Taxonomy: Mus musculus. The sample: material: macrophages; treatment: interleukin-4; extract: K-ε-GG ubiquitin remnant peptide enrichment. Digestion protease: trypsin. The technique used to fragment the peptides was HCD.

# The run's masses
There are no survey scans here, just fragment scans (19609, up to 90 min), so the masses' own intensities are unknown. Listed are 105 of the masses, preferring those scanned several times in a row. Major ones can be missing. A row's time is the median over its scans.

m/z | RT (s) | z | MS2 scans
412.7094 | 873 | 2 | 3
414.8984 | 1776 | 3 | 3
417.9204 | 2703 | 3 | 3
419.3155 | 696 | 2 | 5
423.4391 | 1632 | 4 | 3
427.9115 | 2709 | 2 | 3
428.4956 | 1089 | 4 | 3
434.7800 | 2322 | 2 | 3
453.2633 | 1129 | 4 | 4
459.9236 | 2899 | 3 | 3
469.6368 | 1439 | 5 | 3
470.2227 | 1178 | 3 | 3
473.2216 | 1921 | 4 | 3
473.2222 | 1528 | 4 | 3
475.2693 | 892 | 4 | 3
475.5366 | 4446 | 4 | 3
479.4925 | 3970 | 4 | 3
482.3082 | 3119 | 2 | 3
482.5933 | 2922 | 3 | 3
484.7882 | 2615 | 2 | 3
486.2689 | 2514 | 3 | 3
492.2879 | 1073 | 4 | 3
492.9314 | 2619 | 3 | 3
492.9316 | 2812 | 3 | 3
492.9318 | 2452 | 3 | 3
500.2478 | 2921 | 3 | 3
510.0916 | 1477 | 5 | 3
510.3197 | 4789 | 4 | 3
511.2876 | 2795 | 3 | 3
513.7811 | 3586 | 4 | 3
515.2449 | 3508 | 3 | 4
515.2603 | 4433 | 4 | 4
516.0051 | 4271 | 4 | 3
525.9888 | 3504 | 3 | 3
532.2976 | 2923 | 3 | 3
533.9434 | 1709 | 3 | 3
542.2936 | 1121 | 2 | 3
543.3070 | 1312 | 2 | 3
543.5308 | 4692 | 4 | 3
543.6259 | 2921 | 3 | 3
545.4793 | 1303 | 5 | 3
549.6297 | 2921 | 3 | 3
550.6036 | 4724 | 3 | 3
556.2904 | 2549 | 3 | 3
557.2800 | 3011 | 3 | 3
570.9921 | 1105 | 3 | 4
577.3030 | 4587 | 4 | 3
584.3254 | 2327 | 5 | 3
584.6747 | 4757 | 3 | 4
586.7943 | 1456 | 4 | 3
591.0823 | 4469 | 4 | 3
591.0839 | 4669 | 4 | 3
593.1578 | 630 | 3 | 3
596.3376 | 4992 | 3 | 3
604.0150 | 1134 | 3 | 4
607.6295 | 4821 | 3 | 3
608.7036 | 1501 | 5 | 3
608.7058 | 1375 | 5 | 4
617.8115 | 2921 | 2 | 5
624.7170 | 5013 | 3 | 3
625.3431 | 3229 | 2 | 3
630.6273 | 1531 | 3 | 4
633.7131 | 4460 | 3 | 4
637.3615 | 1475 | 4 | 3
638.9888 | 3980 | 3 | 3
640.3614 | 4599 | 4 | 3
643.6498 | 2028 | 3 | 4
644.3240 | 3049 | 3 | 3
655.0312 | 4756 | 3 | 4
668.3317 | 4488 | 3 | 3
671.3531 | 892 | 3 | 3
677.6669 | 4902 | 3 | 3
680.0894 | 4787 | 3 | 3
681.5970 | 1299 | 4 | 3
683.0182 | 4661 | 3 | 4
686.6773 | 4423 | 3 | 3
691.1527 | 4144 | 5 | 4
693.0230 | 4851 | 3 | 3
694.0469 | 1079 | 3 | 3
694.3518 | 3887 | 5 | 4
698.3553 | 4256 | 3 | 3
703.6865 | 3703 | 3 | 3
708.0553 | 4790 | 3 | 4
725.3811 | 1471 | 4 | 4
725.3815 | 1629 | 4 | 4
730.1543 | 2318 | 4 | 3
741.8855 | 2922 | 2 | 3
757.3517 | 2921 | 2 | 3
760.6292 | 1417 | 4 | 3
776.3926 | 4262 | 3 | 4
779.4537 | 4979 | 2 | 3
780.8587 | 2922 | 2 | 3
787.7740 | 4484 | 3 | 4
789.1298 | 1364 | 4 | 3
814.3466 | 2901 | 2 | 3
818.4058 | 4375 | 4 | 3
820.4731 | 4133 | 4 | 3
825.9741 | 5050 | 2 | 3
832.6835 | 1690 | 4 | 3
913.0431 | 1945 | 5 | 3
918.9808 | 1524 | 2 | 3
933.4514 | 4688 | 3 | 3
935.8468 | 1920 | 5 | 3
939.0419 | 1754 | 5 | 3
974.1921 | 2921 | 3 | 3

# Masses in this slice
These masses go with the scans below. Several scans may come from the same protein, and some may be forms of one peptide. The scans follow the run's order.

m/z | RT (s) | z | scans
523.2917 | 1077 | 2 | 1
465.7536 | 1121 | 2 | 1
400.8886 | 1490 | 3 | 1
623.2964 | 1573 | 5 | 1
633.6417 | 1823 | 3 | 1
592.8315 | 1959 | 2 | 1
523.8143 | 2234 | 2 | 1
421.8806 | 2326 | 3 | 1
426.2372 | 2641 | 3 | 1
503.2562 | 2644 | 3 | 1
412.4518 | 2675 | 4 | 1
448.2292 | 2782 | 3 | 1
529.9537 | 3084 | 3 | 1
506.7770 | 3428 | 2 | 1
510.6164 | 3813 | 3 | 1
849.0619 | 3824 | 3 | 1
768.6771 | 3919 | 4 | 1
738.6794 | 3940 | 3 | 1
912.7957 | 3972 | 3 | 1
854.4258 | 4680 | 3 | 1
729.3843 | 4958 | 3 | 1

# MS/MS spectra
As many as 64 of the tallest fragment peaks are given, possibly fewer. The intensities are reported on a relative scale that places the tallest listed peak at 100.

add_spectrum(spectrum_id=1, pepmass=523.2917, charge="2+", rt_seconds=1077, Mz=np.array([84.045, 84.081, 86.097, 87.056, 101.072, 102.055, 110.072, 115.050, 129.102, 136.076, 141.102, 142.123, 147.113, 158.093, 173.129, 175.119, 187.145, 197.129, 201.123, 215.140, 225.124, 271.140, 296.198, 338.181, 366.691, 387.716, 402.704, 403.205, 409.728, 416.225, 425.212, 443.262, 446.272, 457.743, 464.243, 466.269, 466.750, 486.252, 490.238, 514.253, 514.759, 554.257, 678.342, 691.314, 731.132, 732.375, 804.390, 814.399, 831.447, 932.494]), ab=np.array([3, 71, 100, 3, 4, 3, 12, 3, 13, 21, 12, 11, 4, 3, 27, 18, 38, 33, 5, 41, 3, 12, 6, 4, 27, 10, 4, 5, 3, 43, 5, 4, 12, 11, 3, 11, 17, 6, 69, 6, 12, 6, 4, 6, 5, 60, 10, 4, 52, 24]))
Match: ITVK[+114.0429]SNNR (confidence 99%)
From: Replication protein A 70 kDa DNA-binding subunit (Rpa1, Q8VEE4)
Fragment ions: 86.097 -> L/I immonium | 87.056 -> N immonium | 158.093 -> y1-NH3 | 173.129 -> internal TV-CO | 175.119 -> y1 | 187.145 -> a2 | 197.129 -> b2-H2O | 201.123 -> internal TV | 215.140 -> b2 | 296.198 -> b3-H2O | 366.691 -> y5(2+) | 403.205 -> y3 | 416.225 -> y6(2+) | 443.262 -> internal TVK[+114.0429] | 457.743 -> y7-H2O(2+) | 466.750 -> y7(2+) | 490.238 -> y4 | 732.375 -> y5 | 831.447 -> y6 | 932.494 -> y7

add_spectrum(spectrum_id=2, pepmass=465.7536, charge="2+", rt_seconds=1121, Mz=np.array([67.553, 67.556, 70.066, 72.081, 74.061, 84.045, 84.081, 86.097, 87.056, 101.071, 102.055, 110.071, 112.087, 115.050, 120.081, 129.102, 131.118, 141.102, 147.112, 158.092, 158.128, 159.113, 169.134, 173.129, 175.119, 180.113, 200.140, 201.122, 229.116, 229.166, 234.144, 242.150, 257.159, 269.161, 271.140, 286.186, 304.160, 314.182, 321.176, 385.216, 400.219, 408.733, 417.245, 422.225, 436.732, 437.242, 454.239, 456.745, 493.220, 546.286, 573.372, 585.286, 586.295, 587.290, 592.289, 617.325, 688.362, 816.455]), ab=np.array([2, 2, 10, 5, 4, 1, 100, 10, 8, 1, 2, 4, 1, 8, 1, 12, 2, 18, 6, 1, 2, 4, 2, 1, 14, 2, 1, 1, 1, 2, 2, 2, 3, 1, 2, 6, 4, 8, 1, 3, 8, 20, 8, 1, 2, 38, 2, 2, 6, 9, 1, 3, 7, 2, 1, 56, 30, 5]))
Match: K[+114.0429]AAELER (confidence 99%)
From: Secretory carrier-associated membrane protein 2 (Scamp2, Q9ERN0)
Fragment ions: 84.045 -> E-H2O immonium | 86.097 -> L/I immonium | 102.055 -> E immonium | 112.087 -> R-NH3 immonium | 158.092 -> y1-NH3 | 175.119 -> y1 | 286.186 -> a2 | 304.160 -> y2 | 314.182 -> b2 | 385.216 -> b3 | 400.219 -> y3-NH3 | 417.245 -> y3 | 456.745 -> precursor-H2O(2+) | 546.286 -> y4 | 617.325 -> y5 | 688.362 -> y6

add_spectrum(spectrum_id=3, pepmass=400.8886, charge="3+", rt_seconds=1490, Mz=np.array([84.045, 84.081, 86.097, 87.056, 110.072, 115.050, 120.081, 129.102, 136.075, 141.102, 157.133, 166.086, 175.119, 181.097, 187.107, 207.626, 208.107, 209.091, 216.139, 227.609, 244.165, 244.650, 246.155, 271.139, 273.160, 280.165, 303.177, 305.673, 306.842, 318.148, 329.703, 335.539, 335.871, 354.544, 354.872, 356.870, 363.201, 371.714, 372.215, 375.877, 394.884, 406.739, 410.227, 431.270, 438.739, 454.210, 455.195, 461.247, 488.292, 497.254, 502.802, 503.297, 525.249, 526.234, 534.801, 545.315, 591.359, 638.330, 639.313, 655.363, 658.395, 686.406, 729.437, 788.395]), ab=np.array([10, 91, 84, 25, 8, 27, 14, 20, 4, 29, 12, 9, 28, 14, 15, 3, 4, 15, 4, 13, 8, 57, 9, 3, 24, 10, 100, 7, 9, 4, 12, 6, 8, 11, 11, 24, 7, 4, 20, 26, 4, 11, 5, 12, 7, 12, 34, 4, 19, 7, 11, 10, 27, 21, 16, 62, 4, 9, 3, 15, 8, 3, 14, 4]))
Match: QPVM[+15.9949]AIK[+114.0429]GAR (confidence 99%)
From: Replication protein A 70 kDa DNA-binding subunit (Rpa1, Q8VEE4)
Fragment ions: 84.045 -> Q-NH3 immonium | 86.097 -> L/I immonium | 175.119 -> y1 | 208.107 -> b2-H2O | 209.091 -> b2-NH3 | 246.155 -> y2 | 273.160 -> y4(2+) | 303.177 -> y3 | 318.148 -> internal VM[+15.9949]A | 329.703 -> y5(2+) | 394.884 -> precursor-H2O(3+) | 406.739 -> y7-CH4SO(2+) | 438.739 -> y7(2+) | 454.210 -> b4-H2O | 455.195 -> b4-NH3 | 525.249 -> b5-H2O | 526.234 -> b5-NH3 | 545.315 -> y4 | 638.330 -> b6-H2O | 639.313 -> b6-NH3 | 658.395 -> y5 | 729.437 -> y6

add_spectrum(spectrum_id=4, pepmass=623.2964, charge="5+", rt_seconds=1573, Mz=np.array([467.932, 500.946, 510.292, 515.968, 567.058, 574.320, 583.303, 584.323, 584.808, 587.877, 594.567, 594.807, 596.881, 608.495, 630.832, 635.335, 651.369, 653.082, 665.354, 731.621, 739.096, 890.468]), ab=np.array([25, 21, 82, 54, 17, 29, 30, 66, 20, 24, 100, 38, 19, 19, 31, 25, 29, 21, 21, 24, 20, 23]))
Match: no reliable match

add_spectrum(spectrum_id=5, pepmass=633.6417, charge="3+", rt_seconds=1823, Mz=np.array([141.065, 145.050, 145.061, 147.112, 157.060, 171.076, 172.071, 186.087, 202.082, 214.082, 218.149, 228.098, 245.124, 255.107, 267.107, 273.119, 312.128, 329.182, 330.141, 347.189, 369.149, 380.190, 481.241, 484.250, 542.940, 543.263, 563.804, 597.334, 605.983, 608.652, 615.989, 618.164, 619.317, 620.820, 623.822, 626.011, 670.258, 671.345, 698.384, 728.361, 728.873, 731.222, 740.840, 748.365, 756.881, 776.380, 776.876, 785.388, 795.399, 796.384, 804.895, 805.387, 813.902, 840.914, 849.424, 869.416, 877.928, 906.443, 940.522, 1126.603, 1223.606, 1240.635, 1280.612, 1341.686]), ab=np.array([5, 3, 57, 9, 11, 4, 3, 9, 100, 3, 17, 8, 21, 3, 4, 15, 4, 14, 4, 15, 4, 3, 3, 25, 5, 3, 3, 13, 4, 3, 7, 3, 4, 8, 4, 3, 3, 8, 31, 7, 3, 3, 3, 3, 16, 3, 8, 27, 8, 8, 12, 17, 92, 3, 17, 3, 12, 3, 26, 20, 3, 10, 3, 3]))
Match: SGGAGGGNTNWK[+114.0429]TLHEAK (confidence 99%)
From: Replication protein A 70 kDa DNA-binding subunit (Rpa1, Q8VEE4)
Fragment ions: 145.061 -> b2 | 147.112 -> y1 | 172.071 -> internal GN | 186.087 -> internal GGA | 202.082 -> b3 | 218.149 -> y2 | 245.124 -> a4 | 255.107 -> b4-H2O | 267.107 -> internal HE | 273.119 -> b4 | 312.128 -> b5-H2O | 329.182 -> y3-H2O | 330.141 -> b5 | 347.189 -> y3 | 369.149 -> b6-H2O | 380.190 -> internal LHE | 481.241 -> internal TLHE | 484.250 -> y4 | 543.263 -> internal NWK[+114.0429] | 563.804 -> y8(2+) | 597.334 -> y5 | 620.820 -> y9(2+) | 671.345 -> y10(2+) | 698.384 -> y6 | 728.361 -> y11(2+) | 748.365 -> y12-NH3(2+) | 756.881 -> y12(2+) | 776.380 -> y13-H2O(2+) | 785.388 -> y13(2+) | 804.895 -> y14-H2O(2+) | 805.387 -> y14-NH3(2+) | 813.902 -> y14(2+) | 840.914 -> y15-NH3(2+) | 849.424 -> y15(2+) | 869.416 -> y16-NH3(2+) | 877.928 -> y16(2+) | 906.443 -> y17(2+) | 940.522 -> y7 | 1126.603 -> y8 | 1223.606 -> y9-NH3 | 1240.635 -> y9 | 1341.686 -> y10

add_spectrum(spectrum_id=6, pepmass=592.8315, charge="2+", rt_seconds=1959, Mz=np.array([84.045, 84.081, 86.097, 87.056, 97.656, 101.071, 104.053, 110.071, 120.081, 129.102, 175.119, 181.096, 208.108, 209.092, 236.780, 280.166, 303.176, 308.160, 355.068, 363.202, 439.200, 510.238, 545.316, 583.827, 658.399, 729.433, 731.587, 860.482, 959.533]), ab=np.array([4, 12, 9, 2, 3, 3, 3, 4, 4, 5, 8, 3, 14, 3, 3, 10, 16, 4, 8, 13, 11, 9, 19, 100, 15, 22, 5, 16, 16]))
Compared with scan 3, this peptide measures about 16.00 Da lighter. The peaks in common include that scan's y1, y3, y4, y5 and y6.
Match: QPVMAIK[+114.0429]GAR (confidence 99%)
From: Replication protein A 70 kDa DNA-binding subunit (Rpa1, Q8VEE4)
Fragment ions: 84.045 -> Q-NH3 immonium | 86.097 -> L/I immonium | 101.071 -> a1 | 104.053 -> M immonium | 175.119 -> y1 | 208.108 -> b2-H2O | 209.092 -> b2-NH3 | 303.176 -> y3 | 308.160 -> b3-NH3 | 439.200 -> b4-NH3 | 510.238 -> b5-NH3 | 545.316 -> y4 | 583.827 -> precursor-H2O(2+) | 658.399 -> y5 | 729.433 -> y6 | 860.482 -> y7 | 959.533 -> y8

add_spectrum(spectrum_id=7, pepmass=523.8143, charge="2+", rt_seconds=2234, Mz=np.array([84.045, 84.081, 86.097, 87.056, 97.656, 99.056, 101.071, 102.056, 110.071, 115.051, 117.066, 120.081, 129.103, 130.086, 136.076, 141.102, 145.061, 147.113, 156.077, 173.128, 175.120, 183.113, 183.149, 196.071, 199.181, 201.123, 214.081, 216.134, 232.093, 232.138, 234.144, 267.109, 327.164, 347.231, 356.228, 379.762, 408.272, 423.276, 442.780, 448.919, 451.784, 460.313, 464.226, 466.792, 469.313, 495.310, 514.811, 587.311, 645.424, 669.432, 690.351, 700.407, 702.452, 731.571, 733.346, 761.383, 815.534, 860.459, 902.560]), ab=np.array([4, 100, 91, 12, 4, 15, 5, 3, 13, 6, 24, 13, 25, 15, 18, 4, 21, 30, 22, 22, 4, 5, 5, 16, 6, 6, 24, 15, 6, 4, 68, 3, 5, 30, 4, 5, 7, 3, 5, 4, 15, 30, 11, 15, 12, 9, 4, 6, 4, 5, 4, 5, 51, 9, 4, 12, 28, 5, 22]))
Match: GSSLK[+114.0429]ILSK (confidence 99%)
From: C-X-C chemokine receptor type 4 (Cxcr4, P70658)
Fragment ions: 84.081 -> K-NH3 immonium | 86.097 -> L/I immonium | 117.066 -> a2 | 129.103 -> y1-H2O | 130.086 -> y1-NH3 | 145.061 -> b2 | 147.113 -> y1 | 173.128 -> internal SL-CO | 183.113 -> internal SL-H2O | 201.123 -> internal SL | 214.081 -> b3-H2O | 216.134 -> y2-H2O | 232.093 -> b3 | 234.144 -> y2 | 327.164 -> b4-H2O | 347.231 -> y3 | 356.228 -> internal LK[+114.0429] | 408.272 -> y6(2+) | 442.780 -> y7-H2O(2+) | 451.784 -> y7(2+) | 460.313 -> y4 | 469.313 -> internal LK[+114.0429]I | 495.310 -> y8(2+) | 514.811 -> precursor-H2O(2+) | 587.311 -> b5 | 700.407 -> b6 | 702.452 -> y5 | 815.534 -> y6 | 902.560 -> y7

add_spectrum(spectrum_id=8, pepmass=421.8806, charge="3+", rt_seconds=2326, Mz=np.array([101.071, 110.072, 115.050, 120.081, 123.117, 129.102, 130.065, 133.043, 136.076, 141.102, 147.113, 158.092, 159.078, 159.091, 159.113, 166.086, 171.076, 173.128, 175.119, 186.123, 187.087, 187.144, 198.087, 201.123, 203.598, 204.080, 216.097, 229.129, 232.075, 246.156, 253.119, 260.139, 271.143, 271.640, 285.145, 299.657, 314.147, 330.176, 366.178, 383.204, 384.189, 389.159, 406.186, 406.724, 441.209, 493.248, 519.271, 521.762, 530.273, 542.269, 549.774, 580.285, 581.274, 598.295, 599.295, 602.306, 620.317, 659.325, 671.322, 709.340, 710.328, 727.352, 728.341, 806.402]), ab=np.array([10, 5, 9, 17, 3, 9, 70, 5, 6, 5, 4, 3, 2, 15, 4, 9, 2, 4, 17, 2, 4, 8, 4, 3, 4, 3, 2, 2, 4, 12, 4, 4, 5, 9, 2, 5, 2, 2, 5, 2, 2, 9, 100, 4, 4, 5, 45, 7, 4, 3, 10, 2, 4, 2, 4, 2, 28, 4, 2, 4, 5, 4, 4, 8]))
Match: QSK[+114.0429]WTIC[+57.0215]AR (confidence 99%)
From: Replication protein A 70 kDa DNA-binding subunit (Rpa1, Q8VEE4)
Fragment ions: 101.071 -> a1 | 133.043 -> C(cam) immonium | 158.092 -> y1-NH3 | 159.091 -> W immonium | 175.119 -> y1 | 198.087 -> b2-H2O | 203.598 -> y3(2+) | 204.080 -> internal C[+57.0215]A-CO | 216.097 -> b2 | 229.129 -> y2-NH3 | 232.075 -> internal C[+57.0215]A | 246.156 -> y2 | 260.139 -> y4(2+) | 314.147 -> b4-NH3(2+) | 330.176 -> internal SK[+114.0429] | 389.159 -> y3-NH3 | 406.186 -> y3 | 441.209 -> b3-NH3 | 519.271 -> y4 | 530.273 -> internal K[+114.0429]WT | 602.306 -> y5-H2O | 620.317 -> y5 | 727.352 -> b5-H2O | 728.341 -> b5-NH3 | 806.402 -> y6

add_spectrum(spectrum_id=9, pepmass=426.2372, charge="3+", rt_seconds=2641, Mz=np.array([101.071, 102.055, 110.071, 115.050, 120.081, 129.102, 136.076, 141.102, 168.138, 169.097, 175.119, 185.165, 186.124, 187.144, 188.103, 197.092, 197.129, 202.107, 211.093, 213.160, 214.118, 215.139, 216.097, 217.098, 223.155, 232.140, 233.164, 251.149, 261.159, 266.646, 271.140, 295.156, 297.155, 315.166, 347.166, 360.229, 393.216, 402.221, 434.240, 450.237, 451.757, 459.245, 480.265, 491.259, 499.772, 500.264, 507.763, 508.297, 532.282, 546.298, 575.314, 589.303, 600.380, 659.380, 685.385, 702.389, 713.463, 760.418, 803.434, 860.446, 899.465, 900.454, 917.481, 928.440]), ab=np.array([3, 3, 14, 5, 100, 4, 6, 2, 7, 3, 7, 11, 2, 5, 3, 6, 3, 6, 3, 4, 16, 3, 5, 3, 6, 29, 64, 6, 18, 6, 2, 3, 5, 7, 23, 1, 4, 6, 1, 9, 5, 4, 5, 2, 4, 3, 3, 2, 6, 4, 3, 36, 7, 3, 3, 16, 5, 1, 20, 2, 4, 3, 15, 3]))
Match: FIVNTLK[+114.0429]DGR (confidence 99%)
From: Replication protein A 70 kDa DNA-binding subunit (Rpa1, Q8VEE4)
Fragment ions: 120.081 -> F immonium | 175.119 -> y1 | 185.165 -> internal IV-CO | 186.124 -> internal VN-CO | 187.144 -> internal TL-CO | 188.103 -> internal NT-CO | 197.129 -> internal TL-H2O | 213.160 -> internal IV | 214.118 -> internal VN | 215.139 -> internal TL | 216.097 -> internal NT | 232.140 -> y2 | 233.164 -> a2 | 261.159 -> b2 | 295.156 -> y4(2+) | 297.155 -> internal VNT-H2O | 315.166 -> internal VNT | 347.166 -> y3 | 360.229 -> b3 | 393.216 -> y6-H2O(2+) | 402.221 -> y6(2+) | 450.237 -> y7-H2O(2+) | 459.245 -> y7(2+) | 499.772 -> y8-H2O(2+) | 500.264 -> y8-NH3(2+) | 575.314 -> b5 | 589.303 -> y4 | 702.389 -> y5 | 803.434 -> y6 | 899.465 -> y7-H2O | 900.454 -> y7-NH3 | 917.481 -> y7

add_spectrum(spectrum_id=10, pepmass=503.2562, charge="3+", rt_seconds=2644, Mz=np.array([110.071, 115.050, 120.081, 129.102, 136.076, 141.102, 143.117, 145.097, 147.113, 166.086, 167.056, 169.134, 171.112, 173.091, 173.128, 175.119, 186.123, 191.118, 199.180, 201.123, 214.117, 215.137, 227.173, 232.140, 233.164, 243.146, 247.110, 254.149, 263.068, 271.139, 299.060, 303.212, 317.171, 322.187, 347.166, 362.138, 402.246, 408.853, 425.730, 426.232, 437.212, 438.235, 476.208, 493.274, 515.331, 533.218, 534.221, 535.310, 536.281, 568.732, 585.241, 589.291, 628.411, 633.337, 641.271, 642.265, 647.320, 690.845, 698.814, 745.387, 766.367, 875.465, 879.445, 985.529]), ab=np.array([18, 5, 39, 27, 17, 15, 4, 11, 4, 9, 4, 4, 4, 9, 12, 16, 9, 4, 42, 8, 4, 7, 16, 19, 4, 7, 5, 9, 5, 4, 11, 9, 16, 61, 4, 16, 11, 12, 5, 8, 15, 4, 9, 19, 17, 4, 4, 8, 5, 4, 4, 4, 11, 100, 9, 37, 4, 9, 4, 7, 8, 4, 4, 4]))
Match: ATVM[+15.9949]DVK[+114.0429]PVDFR (confidence 99%)
From: Replication protein A 70 kDa DNA-binding subunit (Rpa1, Q8VEE4)
Fragment ions: 120.081 -> F immonium | 145.097 -> a2 | 173.091 -> b2 | 175.119 -> y1 | 254.149 -> b3-H2O | 317.171 -> y5(2+) | 322.187 -> y2 | 362.138 -> internal VM[+15.9949]D | 437.212 -> y3 | 438.235 -> y6(2+) | 534.221 -> b5 | 536.281 -> y4 | 633.337 -> y5 | 875.465 -> y6

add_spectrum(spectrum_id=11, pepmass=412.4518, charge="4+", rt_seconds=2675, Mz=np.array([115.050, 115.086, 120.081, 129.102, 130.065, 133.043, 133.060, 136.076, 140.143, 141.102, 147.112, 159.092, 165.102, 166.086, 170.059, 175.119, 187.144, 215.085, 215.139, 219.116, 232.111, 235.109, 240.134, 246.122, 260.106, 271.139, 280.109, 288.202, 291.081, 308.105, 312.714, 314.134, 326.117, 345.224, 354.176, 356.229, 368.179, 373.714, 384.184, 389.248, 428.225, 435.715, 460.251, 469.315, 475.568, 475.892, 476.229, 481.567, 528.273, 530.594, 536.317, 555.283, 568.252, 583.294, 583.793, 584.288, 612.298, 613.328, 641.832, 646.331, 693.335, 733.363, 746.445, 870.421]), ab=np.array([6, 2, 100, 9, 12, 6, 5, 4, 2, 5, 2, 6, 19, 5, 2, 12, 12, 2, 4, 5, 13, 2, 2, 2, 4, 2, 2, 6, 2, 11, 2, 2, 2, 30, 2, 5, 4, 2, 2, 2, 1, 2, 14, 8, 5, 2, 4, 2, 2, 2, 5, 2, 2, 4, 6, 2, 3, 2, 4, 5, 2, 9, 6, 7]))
Match: FC[+57.0215]VQK[+114.0429]HSWDGLR (confidence 99%)
From: Dipeptidyl peptidase 9 (Dpp9, Q8BVG4)
Fragment ions: 120.081 -> F immonium | 133.043 -> C(cam) immonium | 159.092 -> W immonium | 175.119 -> y1 | 232.111 -> internal C[+57.0215]V-CO | 260.106 -> internal C[+57.0215]V | 280.109 -> a2 | 288.202 -> y2 | 308.105 -> b2 | 345.224 -> y3 | 435.715 -> y7(2+) | 460.251 -> y4 | 612.298 -> y9-NH3(2+) | 646.331 -> y5 | 733.363 -> y6 | 870.421 -> y7

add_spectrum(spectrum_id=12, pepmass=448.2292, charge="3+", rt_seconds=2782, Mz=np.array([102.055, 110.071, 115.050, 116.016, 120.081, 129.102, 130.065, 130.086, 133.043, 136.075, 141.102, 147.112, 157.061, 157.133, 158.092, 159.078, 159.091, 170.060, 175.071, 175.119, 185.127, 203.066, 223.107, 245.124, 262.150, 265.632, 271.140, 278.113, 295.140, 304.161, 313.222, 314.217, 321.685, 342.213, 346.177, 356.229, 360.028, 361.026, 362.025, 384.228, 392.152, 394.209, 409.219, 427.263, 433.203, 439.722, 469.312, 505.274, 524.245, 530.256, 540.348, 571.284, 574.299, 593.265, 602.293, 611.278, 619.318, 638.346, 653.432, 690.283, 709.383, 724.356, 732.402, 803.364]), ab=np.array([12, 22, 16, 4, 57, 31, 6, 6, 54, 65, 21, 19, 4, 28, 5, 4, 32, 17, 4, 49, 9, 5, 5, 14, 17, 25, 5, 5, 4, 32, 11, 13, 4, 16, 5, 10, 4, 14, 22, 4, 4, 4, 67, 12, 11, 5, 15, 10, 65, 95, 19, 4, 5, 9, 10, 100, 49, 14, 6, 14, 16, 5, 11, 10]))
Match: K[+114.0429]VYNISDFSR (confidence 99%)
From: Acyl-CoA (8-3)-desaturase (Fads1, Q920L1)
Fragment ions: 120.081 -> F immonium | 136.075 -> Y immonium | 158.092 -> y1-NH3 | 175.071 -> internal SD-CO | 175.119 -> y1 | 203.066 -> internal SD | 245.124 -> y2-NH3 | 262.150 -> y2 | 278.113 -> internal YN | 314.217 -> a2 | 342.213 -> b2 | 409.219 -> y3 | 505.274 -> b3 | 524.245 -> y4 | 593.265 -> y5-H2O | 602.293 -> b4-NH3 | 611.278 -> y5 | 619.318 -> b4 | 724.356 -> y6 | 732.402 -> b5

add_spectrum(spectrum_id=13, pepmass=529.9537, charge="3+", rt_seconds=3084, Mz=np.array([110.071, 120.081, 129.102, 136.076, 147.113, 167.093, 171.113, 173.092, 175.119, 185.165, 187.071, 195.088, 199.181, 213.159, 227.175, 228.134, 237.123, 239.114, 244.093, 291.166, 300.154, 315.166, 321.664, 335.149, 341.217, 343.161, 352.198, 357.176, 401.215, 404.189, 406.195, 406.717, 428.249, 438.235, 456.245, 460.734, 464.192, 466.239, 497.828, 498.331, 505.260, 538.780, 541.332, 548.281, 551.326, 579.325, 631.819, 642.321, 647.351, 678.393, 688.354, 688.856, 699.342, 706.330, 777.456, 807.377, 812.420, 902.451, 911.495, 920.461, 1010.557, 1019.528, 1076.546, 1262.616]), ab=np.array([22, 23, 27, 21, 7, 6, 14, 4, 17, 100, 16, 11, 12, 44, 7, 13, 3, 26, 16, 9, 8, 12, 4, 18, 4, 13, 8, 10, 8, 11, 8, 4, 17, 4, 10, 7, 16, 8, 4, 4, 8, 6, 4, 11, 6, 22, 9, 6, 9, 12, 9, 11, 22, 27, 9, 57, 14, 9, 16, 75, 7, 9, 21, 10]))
Match: VLLGEGVLTK[+114.0429]EC[+57.0215]R (confidence 99%)
From: Pleckstrin homology domain-containing family F member 1 (Plekhf1, Q3TB82)
Fragment ions: 171.113 -> internal LG | 175.119 -> y1 | 185.165 -> a2 | 187.071 -> internal GE | 199.181 -> internal LL-CO | 213.159 -> b2 | 227.175 -> internal LL | 244.093 -> internal GEG | 300.154 -> internal LGE | 335.149 -> y2 | 343.161 -> internal GEGV | 357.176 -> internal LGEG | 404.189 -> y5(2+) | 460.734 -> y6(2+) | 464.192 -> y3 | 538.780 -> y8(2+) | 688.354 -> y11(2+) | 688.856 -> y11(2+) 13C | 706.330 -> y4 | 807.377 -> y5 | 902.451 -> y6-H2O | 920.461 -> y6 | 1019.528 -> y7 | 1076.546 -> y8 | 1262.616 -> y10

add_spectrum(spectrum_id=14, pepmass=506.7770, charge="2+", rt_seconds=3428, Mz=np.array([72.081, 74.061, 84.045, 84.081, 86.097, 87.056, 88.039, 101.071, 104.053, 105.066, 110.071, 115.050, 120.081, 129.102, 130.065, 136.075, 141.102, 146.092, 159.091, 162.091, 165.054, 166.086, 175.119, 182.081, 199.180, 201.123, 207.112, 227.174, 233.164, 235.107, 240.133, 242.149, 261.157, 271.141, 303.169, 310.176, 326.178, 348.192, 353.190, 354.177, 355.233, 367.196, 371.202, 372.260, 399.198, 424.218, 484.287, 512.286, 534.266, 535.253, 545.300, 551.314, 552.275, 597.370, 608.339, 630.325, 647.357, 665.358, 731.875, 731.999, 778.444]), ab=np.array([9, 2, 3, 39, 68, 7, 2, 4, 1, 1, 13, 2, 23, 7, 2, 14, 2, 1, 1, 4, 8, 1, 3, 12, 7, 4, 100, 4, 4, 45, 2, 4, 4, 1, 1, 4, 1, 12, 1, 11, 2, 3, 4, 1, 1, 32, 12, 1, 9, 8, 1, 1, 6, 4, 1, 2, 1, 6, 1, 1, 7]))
Match: SFILQK[+114.0429]Y (confidence 99%)
From: CUE domain-containing protein 2 (Cuedc2, Q9CXX9)
Fragment ions: 84.045 -> Q-NH3 immonium | 86.097 -> L/I immonium | 101.071 -> Q immonium | 120.081 -> F immonium | 136.075 -> Y immonium | 182.081 -> y1 | 199.180 -> internal IL-CO | 207.112 -> a2 | 227.174 -> internal IL | 233.164 -> internal FI-CO | 235.107 -> b2 | 242.149 -> internal LQ | 261.157 -> internal FI | 348.192 -> b3 | 355.233 -> internal ILQ | 371.202 -> internal QK[+114.0429] | 424.218 -> y2 | 484.287 -> internal LQK[+114.0429] | 534.266 -> y3-H2O | 535.253 -> y3-NH3 | 552.275 -> y3 | 597.370 -> internal ILQK[+114.0429] | 665.358 -> y4 | 778.444 -> y5

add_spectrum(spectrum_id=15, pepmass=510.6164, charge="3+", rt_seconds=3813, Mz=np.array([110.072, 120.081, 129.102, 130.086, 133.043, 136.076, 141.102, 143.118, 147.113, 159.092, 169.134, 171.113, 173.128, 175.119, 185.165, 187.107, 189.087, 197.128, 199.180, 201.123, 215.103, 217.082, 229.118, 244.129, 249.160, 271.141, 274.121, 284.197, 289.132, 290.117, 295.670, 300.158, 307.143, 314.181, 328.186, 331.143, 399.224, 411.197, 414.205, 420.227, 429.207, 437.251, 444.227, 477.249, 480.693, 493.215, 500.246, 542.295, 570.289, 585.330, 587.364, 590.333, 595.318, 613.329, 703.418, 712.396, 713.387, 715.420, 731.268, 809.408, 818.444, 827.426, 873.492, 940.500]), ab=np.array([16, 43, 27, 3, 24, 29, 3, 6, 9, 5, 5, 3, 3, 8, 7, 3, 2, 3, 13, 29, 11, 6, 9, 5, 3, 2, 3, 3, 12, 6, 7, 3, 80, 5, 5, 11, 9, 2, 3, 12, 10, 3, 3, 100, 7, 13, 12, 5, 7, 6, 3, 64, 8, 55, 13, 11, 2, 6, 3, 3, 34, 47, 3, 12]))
Match: AK[+114.0429]DALVDIIGIC[+57.0215]K (confidence 99%)
From: Replication protein A 70 kDa DNA-binding subunit (Rpa1, Q8VEE4)
Fragment ions: 129.102 -> y1-H2O | 130.086 -> y1-NH3 | 133.043 -> C(cam) immonium | 143.118 -> internal IG-CO | 147.113 -> y1 | 171.113 -> internal IG | 187.107 -> internal VD-CO | 201.123 -> internal DI-CO | 215.103 -> internal VD | 229.118 -> internal DI | 274.121 -> internal IC[+57.0215] | 284.197 -> internal ALV | 289.132 -> y2-H2O | 290.117 -> y2-NH3 | 295.670 -> y5(2+) | 307.143 -> y2 | 314.181 -> b2 | 328.186 -> internal LVD | 331.143 -> internal GIC[+57.0215] | 399.224 -> internal DALV | 411.197 -> b3-H2O | 420.227 -> y3 | 429.207 -> b3 | 444.227 -> internal IGIC[+57.0215] | 477.249 -> y4 | 500.246 -> b4 | 542.295 -> internal K[+114.0429]DAL | 590.333 -> y5 | 595.318 -> b5-H2O | 613.329 -> b5 | 703.418 -> y6 | 712.396 -> b6 | 809.408 -> b7-H2O | 818.444 -> y7 | 827.426 -> b7 | 940.500 -> b8

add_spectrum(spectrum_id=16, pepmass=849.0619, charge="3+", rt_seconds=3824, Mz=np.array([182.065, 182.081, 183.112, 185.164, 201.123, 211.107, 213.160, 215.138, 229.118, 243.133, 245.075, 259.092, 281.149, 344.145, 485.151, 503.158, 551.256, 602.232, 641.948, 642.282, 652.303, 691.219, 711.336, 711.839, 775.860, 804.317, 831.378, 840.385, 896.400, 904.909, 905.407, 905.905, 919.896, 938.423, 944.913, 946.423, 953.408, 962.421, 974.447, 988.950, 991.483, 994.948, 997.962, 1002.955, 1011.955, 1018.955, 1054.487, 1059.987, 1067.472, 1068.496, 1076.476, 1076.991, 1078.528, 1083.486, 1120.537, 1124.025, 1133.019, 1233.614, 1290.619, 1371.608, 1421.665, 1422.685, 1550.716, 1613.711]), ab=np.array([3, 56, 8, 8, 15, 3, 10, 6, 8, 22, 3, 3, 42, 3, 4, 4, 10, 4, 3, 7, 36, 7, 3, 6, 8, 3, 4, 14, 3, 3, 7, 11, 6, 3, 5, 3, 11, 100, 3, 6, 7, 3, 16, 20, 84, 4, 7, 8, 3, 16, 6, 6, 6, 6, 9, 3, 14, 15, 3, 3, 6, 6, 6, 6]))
Match: not identified

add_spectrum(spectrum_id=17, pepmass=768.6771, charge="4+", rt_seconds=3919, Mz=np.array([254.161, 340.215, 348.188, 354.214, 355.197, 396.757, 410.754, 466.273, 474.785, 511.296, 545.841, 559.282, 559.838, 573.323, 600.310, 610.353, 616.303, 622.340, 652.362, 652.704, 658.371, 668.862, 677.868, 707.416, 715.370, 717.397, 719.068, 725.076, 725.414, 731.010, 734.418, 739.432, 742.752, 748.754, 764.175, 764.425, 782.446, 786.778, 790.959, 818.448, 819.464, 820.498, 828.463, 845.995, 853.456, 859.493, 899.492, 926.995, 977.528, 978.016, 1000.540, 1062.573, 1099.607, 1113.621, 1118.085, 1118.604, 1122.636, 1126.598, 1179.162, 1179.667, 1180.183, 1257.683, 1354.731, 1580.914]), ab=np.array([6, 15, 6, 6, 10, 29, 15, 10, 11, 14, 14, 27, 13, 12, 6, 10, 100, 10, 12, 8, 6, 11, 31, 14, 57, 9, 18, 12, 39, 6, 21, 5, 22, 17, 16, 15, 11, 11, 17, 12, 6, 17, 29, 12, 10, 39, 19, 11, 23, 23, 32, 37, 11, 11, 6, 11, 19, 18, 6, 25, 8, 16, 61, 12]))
Match: RPEKPVLQGLTFTLHPGTVTALVGPNGSGK (confidence 99%)
From: Antigen peptide transporter 2 (Tap2, P36371)
Fragment ions: 254.161 -> b2 | 348.188 -> y4 | 354.214 -> b6(2+) | 355.197 -> internal PEK | 410.754 -> b7(2+) | 466.273 -> b8-NH3(2+) | 474.785 -> b8(2+) | 511.296 -> b4 | 559.282 -> y6 | 559.838 -> b10(2+) | 573.323 -> b15(3+) | 610.353 -> b11(2+) | 616.303 -> y7 | 658.371 -> b18(3+) | 668.862 -> y15-H2O(2+) | 677.868 -> y15(2+) | 707.416 -> b6 | 715.370 -> y8 | 725.076 -> b20(3+) | 725.414 -> b13-H2O(2+) | 734.418 -> b13(2+) | 748.754 -> b21(3+) | 764.175 -> precursor-H2O(4+) | 764.425 -> precursor-NH3(4+) | 782.446 -> b14-NH3(2+) | 790.959 -> b14(2+) | 819.464 -> b23(3+) | 820.498 -> b7 | 828.463 -> y9 | 853.456 -> y18(2+) | 859.493 -> b15(2+) | 899.492 -> y10 | 926.995 -> y19(2+) | 977.528 -> y20(2+) | 1000.540 -> y11 | 1062.573 -> y22(2+) | 1099.607 -> y12 | 1113.621 -> b21-H2O(2+) | 1118.085 -> y23-NH3(2+) | 1122.636 -> b21(2+) | 1126.598 -> y23(2+) | 1179.162 -> b22(2+) | 1257.683 -> y14 | 1354.731 -> y15 | 1580.914 -> b14

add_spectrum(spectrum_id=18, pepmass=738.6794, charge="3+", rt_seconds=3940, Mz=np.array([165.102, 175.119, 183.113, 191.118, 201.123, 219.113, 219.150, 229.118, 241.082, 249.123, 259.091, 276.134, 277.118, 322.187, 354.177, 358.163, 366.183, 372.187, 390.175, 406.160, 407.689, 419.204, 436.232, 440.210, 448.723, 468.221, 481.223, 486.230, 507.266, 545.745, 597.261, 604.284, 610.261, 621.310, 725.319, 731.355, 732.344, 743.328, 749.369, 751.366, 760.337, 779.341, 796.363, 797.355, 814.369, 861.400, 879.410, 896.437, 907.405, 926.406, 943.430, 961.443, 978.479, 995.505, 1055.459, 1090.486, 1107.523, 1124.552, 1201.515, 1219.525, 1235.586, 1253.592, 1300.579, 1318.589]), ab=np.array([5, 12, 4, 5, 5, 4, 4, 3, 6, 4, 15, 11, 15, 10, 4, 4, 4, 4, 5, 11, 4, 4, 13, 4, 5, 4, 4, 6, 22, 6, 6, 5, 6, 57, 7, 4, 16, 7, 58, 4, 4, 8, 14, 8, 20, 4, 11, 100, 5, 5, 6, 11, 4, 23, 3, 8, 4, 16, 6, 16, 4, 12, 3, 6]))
Match: EK[+114.0429]NEQAFEEVFQNANFR (confidence 99%)
From: Replication protein A 70 kDa DNA-binding subunit (Rpa1, Q8VEE4)
Fragment ions: 175.119 -> y1 | 191.118 -> internal AF-CO | 201.123 -> internal EV-CO | 219.113 -> internal AF | 229.118 -> internal EV | 241.082 -> internal EE-H2O | 249.123 -> internal FE-CO | 259.091 -> internal EE | 276.134 -> internal FQ | 277.118 -> internal FE | 322.187 -> y2 | 354.177 -> b2-H2O | 358.163 -> internal EEV | 372.187 -> b2 | 390.175 -> internal FQN | 406.160 -> internal FEE | 407.689 -> b6(2+) | 419.204 -> y3-NH3 | 436.232 -> y3 | 440.210 -> y7-NH3(2+) | 448.723 -> y7(2+) | 468.221 -> b3-H2O | 481.223 -> b7(2+) | 486.230 -> b3 | 507.266 -> y4 | 545.745 -> b8(2+) | 597.261 -> b4-H2O | 604.284 -> y5-NH3 | 610.261 -> b9(2+) | 621.310 -> y5 | 725.319 -> b5-H2O | 732.344 -> y6-NH3 | 743.328 -> b5 | 749.369 -> y6 | 796.363 -> b6-H2O | 797.355 -> b12(2+) | 814.369 -> b6 | 879.410 -> y7-NH3 | 896.437 -> y7 | 943.430 -> b7-H2O | 961.443 -> b7 | 978.479 -> y8-NH3 | 995.505 -> y8 | 1090.486 -> b8 | 1107.523 -> y9-NH3 | 1124.552 -> y9 | 1201.515 -> b9-H2O | 1219.525 -> b9 | 1235.586 -> y10-H2O | 1253.592 -> y10 | 1300.579 -> b10-H2O | 1318.589 -> b10

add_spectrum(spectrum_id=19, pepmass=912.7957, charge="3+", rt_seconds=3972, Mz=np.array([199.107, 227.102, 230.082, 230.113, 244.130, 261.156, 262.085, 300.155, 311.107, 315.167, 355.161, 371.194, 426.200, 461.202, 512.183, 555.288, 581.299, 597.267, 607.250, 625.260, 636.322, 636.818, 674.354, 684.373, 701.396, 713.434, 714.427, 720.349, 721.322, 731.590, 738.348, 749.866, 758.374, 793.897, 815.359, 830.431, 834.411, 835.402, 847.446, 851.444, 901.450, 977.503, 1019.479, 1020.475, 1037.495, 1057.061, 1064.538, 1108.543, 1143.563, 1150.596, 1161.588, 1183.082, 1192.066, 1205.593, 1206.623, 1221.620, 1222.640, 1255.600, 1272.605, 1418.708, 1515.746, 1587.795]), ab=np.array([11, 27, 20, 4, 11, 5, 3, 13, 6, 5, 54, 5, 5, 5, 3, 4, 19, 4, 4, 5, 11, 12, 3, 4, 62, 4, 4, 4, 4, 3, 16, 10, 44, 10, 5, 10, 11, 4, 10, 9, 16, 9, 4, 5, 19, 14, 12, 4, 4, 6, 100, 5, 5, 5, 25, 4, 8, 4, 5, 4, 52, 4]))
Match: YM[+15.9949]NSLLIGELAPEQPSFEPTK[+114.0429]NK (confidence 90%)
From: Acyl-CoA (8-3)-desaturase (Fads1, Q920L1)
Fragment ions: 199.107 -> internal PT | 227.102 -> internal PE | 244.130 -> y2-NH3 | 261.156 -> y2 | 262.085 -> internal M[+15.9949]N | 300.155 -> internal IGE | 311.107 -> b2 | 315.167 -> internal NSL | 355.161 -> internal PEQ | 371.194 -> internal GELA | 426.200 -> internal APEQ | 461.202 -> internal PSFE | 512.183 -> b4 | 555.288 -> internal PTK[+114.0429]N | 581.299 -> y9(2+) | 597.267 -> a5 | 607.250 -> b5-H2O | 625.260 -> b5 | 636.322 -> y10-H2O(2+) | 636.818 -> y10-NH3(2+) | 674.354 -> b6-CH4SO | 684.373 -> y5-NH3 | 701.396 -> y5 | 720.349 -> b6-H2O | 721.322 -> b6-NH3 | 738.348 -> b6 | 749.866 -> y12-NH3(2+) | 758.374 -> y12(2+) | 793.897 -> y13(2+) | 830.431 -> y6 | 834.411 -> b7-NH3 | 851.444 -> b7 | 977.503 -> y7 | 1019.479 -> b9-H2O | 1020.475 -> b9-NH3 | 1037.495 -> b9 | 1064.538 -> y8 | 1143.563 -> y9-H2O | 1150.596 -> b10 | 1161.588 -> y9 | 1221.620 -> b11 | 1272.605 -> y10-NH3 | 1418.708 -> y11 | 1515.746 -> y12

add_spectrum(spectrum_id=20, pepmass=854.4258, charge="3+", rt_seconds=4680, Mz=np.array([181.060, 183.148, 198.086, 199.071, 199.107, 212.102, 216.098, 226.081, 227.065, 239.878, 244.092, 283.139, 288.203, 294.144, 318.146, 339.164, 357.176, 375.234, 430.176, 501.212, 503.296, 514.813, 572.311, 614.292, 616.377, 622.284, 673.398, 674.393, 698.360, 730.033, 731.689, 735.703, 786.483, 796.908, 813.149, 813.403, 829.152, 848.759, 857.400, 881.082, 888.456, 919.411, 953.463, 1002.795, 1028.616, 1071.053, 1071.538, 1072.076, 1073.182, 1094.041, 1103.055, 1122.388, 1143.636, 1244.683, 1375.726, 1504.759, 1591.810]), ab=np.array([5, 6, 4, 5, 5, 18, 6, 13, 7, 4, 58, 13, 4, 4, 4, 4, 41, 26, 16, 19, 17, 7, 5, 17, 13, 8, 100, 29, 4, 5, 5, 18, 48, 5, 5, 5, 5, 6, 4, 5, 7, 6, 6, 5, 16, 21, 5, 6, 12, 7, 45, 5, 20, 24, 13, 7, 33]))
Match: QDLPNAM[+15.9949]AISEMTDK[+114.0429]LGLQSLR (confidence 99%)
From: ADP-ribosylation factor 4 (Arf4, P61750)
Fragment ions: 212.102 -> internal PN | 216.098 -> a2 | 226.081 -> b2-H2O | 227.065 -> b2-NH3 | 244.092 -> b2 | 283.139 -> internal PNA | 288.203 -> y2 | 339.164 -> b3-H2O | 357.176 -> b3 | 375.234 -> y3 | 430.176 -> internal PNAM[+15.9949] | 501.212 -> internal PNAM[+15.9949]A | 503.296 -> y4 | 514.813 -> y8(2+) | 614.292 -> internal PNAM[+15.9949]AI | 616.377 -> y5 | 622.284 -> b6-NH3 | 673.398 -> y6 | 735.703 -> y19(3+) | 786.483 -> y7 | 848.759 -> precursor-NH3(3+) | 888.456 -> y15(2+) | 953.463 -> y16-NH3(2+) | 1028.616 -> y8 | 1071.053 -> y19-CH4SO(2+) | 1103.055 -> y19(2+) | 1143.636 -> y9 | 1244.683 -> y10 | 1375.726 -> y11 | 1504.759 -> y12 | 1591.810 -> y13

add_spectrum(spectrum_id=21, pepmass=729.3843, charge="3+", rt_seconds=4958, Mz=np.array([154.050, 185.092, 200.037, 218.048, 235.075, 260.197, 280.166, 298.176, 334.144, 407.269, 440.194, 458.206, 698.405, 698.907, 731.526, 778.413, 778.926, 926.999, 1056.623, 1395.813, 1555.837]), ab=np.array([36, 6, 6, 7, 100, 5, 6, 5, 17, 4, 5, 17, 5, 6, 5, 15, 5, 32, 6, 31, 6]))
Match: SM[+15.9949]VPSIC[+57.0215]PLETLHNALFLK (confidence 90%)
From: Inositol hexakisphosphate and diphosphoinositol-pentakisphosphate kinase 2 (Ppip5k2, Q6ZQB6)
Fragment ions: 185.092 -> internal PS | 235.075 -> b2 | 260.197 -> y2 | 280.166 -> internal PSI-H2O | 298.176 -> internal PSI | 334.144 -> b3 | 407.269 -> y3 | 458.206 -> internal PSIC[+57.0215] | 698.405 -> y12(2+) | 698.907 -> y12(2+) 13C | 778.413 -> y13(2+) | 926.999 -> y16(2+) | 1056.623 -> y9 | 1395.813 -> y12 | 1555.837 -> y13

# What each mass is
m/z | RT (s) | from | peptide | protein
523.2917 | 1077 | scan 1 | ITVK[+114.0429]SNNR | Rpa1
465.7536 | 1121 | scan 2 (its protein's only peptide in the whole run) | K[+114.0429]AAELER | Scamp2 (rests on one peptide)
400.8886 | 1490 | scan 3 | QPVM[+15.9949]AIK[+114.0429]GAR | Rpa1
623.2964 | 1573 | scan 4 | not assigned | -
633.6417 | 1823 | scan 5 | SGGAGGGNTNWK[+114.0429]TLHEAK | Rpa1
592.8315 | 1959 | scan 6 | QPVMAIK[+114.0429]GAR | Rpa1
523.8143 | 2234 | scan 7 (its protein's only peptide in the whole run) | GSSLK[+114.0429]ILSK | Cxcr4 (rests on one peptide)
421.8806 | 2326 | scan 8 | QSK[+114.0429]WTIC[+57.0215]AR | Rpa1
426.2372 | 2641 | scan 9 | FIVNTLK[+114.0429]DGR | Rpa1
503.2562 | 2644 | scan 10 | ATVM[+15.9949]DVK[+114.0429]PVDFR | Rpa1
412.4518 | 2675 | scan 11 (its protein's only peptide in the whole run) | FC[+57.0215]VQK[+114.0429]HSWDGLR | Dpp9 (rests on one peptide)
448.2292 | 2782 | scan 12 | K[+114.0429]VYNISDFSR | Fads1
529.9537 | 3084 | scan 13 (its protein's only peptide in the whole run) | VLLGEGVLTK[+114.0429]EC[+57.0215]R | Plekhf1 (rests on one peptide)
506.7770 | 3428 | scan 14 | SFILQK[+114.0429]Y | Cuedc2
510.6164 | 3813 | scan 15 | AK[+114.0429]DALVDIIGIC[+57.0215]K | Rpa1
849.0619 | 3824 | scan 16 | not assigned | -
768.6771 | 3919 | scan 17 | RPEKPVLQGLTFTLHPGTVTALVGPNGSGK | Tap2
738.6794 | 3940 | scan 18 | EK[+114.0429]NEQAFEEVFQNANFR | Rpa1
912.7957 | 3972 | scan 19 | YM[+15.9949]NSLLIGELAPEQPSFEPTK[+114.0429]NK | Fads1
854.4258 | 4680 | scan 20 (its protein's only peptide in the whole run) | QDLPNAM[+15.9949]AISEMTDK[+114.0429]LGLQSLR | Arf4 (rests on one peptide)
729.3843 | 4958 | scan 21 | SM[+15.9949]VPSIC[+57.0215]PLETLHNALFLK | Ppip5k2

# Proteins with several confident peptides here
- Scans 1, 3, 5, 6, 8, 9, 10, 15 and 18: 8 peptides of Replication protein A 70 kDa DNA-binding subunit (Rpa1, Q8VEE4). These scans cover residues 82-91, 203-211, 321-333, 341-348, 382-391, 441-458, 561-577 and 598-609 of its 623 residues.
- Scans 12 and 19: 2 peptides of Acyl-CoA (8-3)-desaturase (Fads1, Q920L1). These scans cover residues 44-53 and 87-109 of its 447 residues.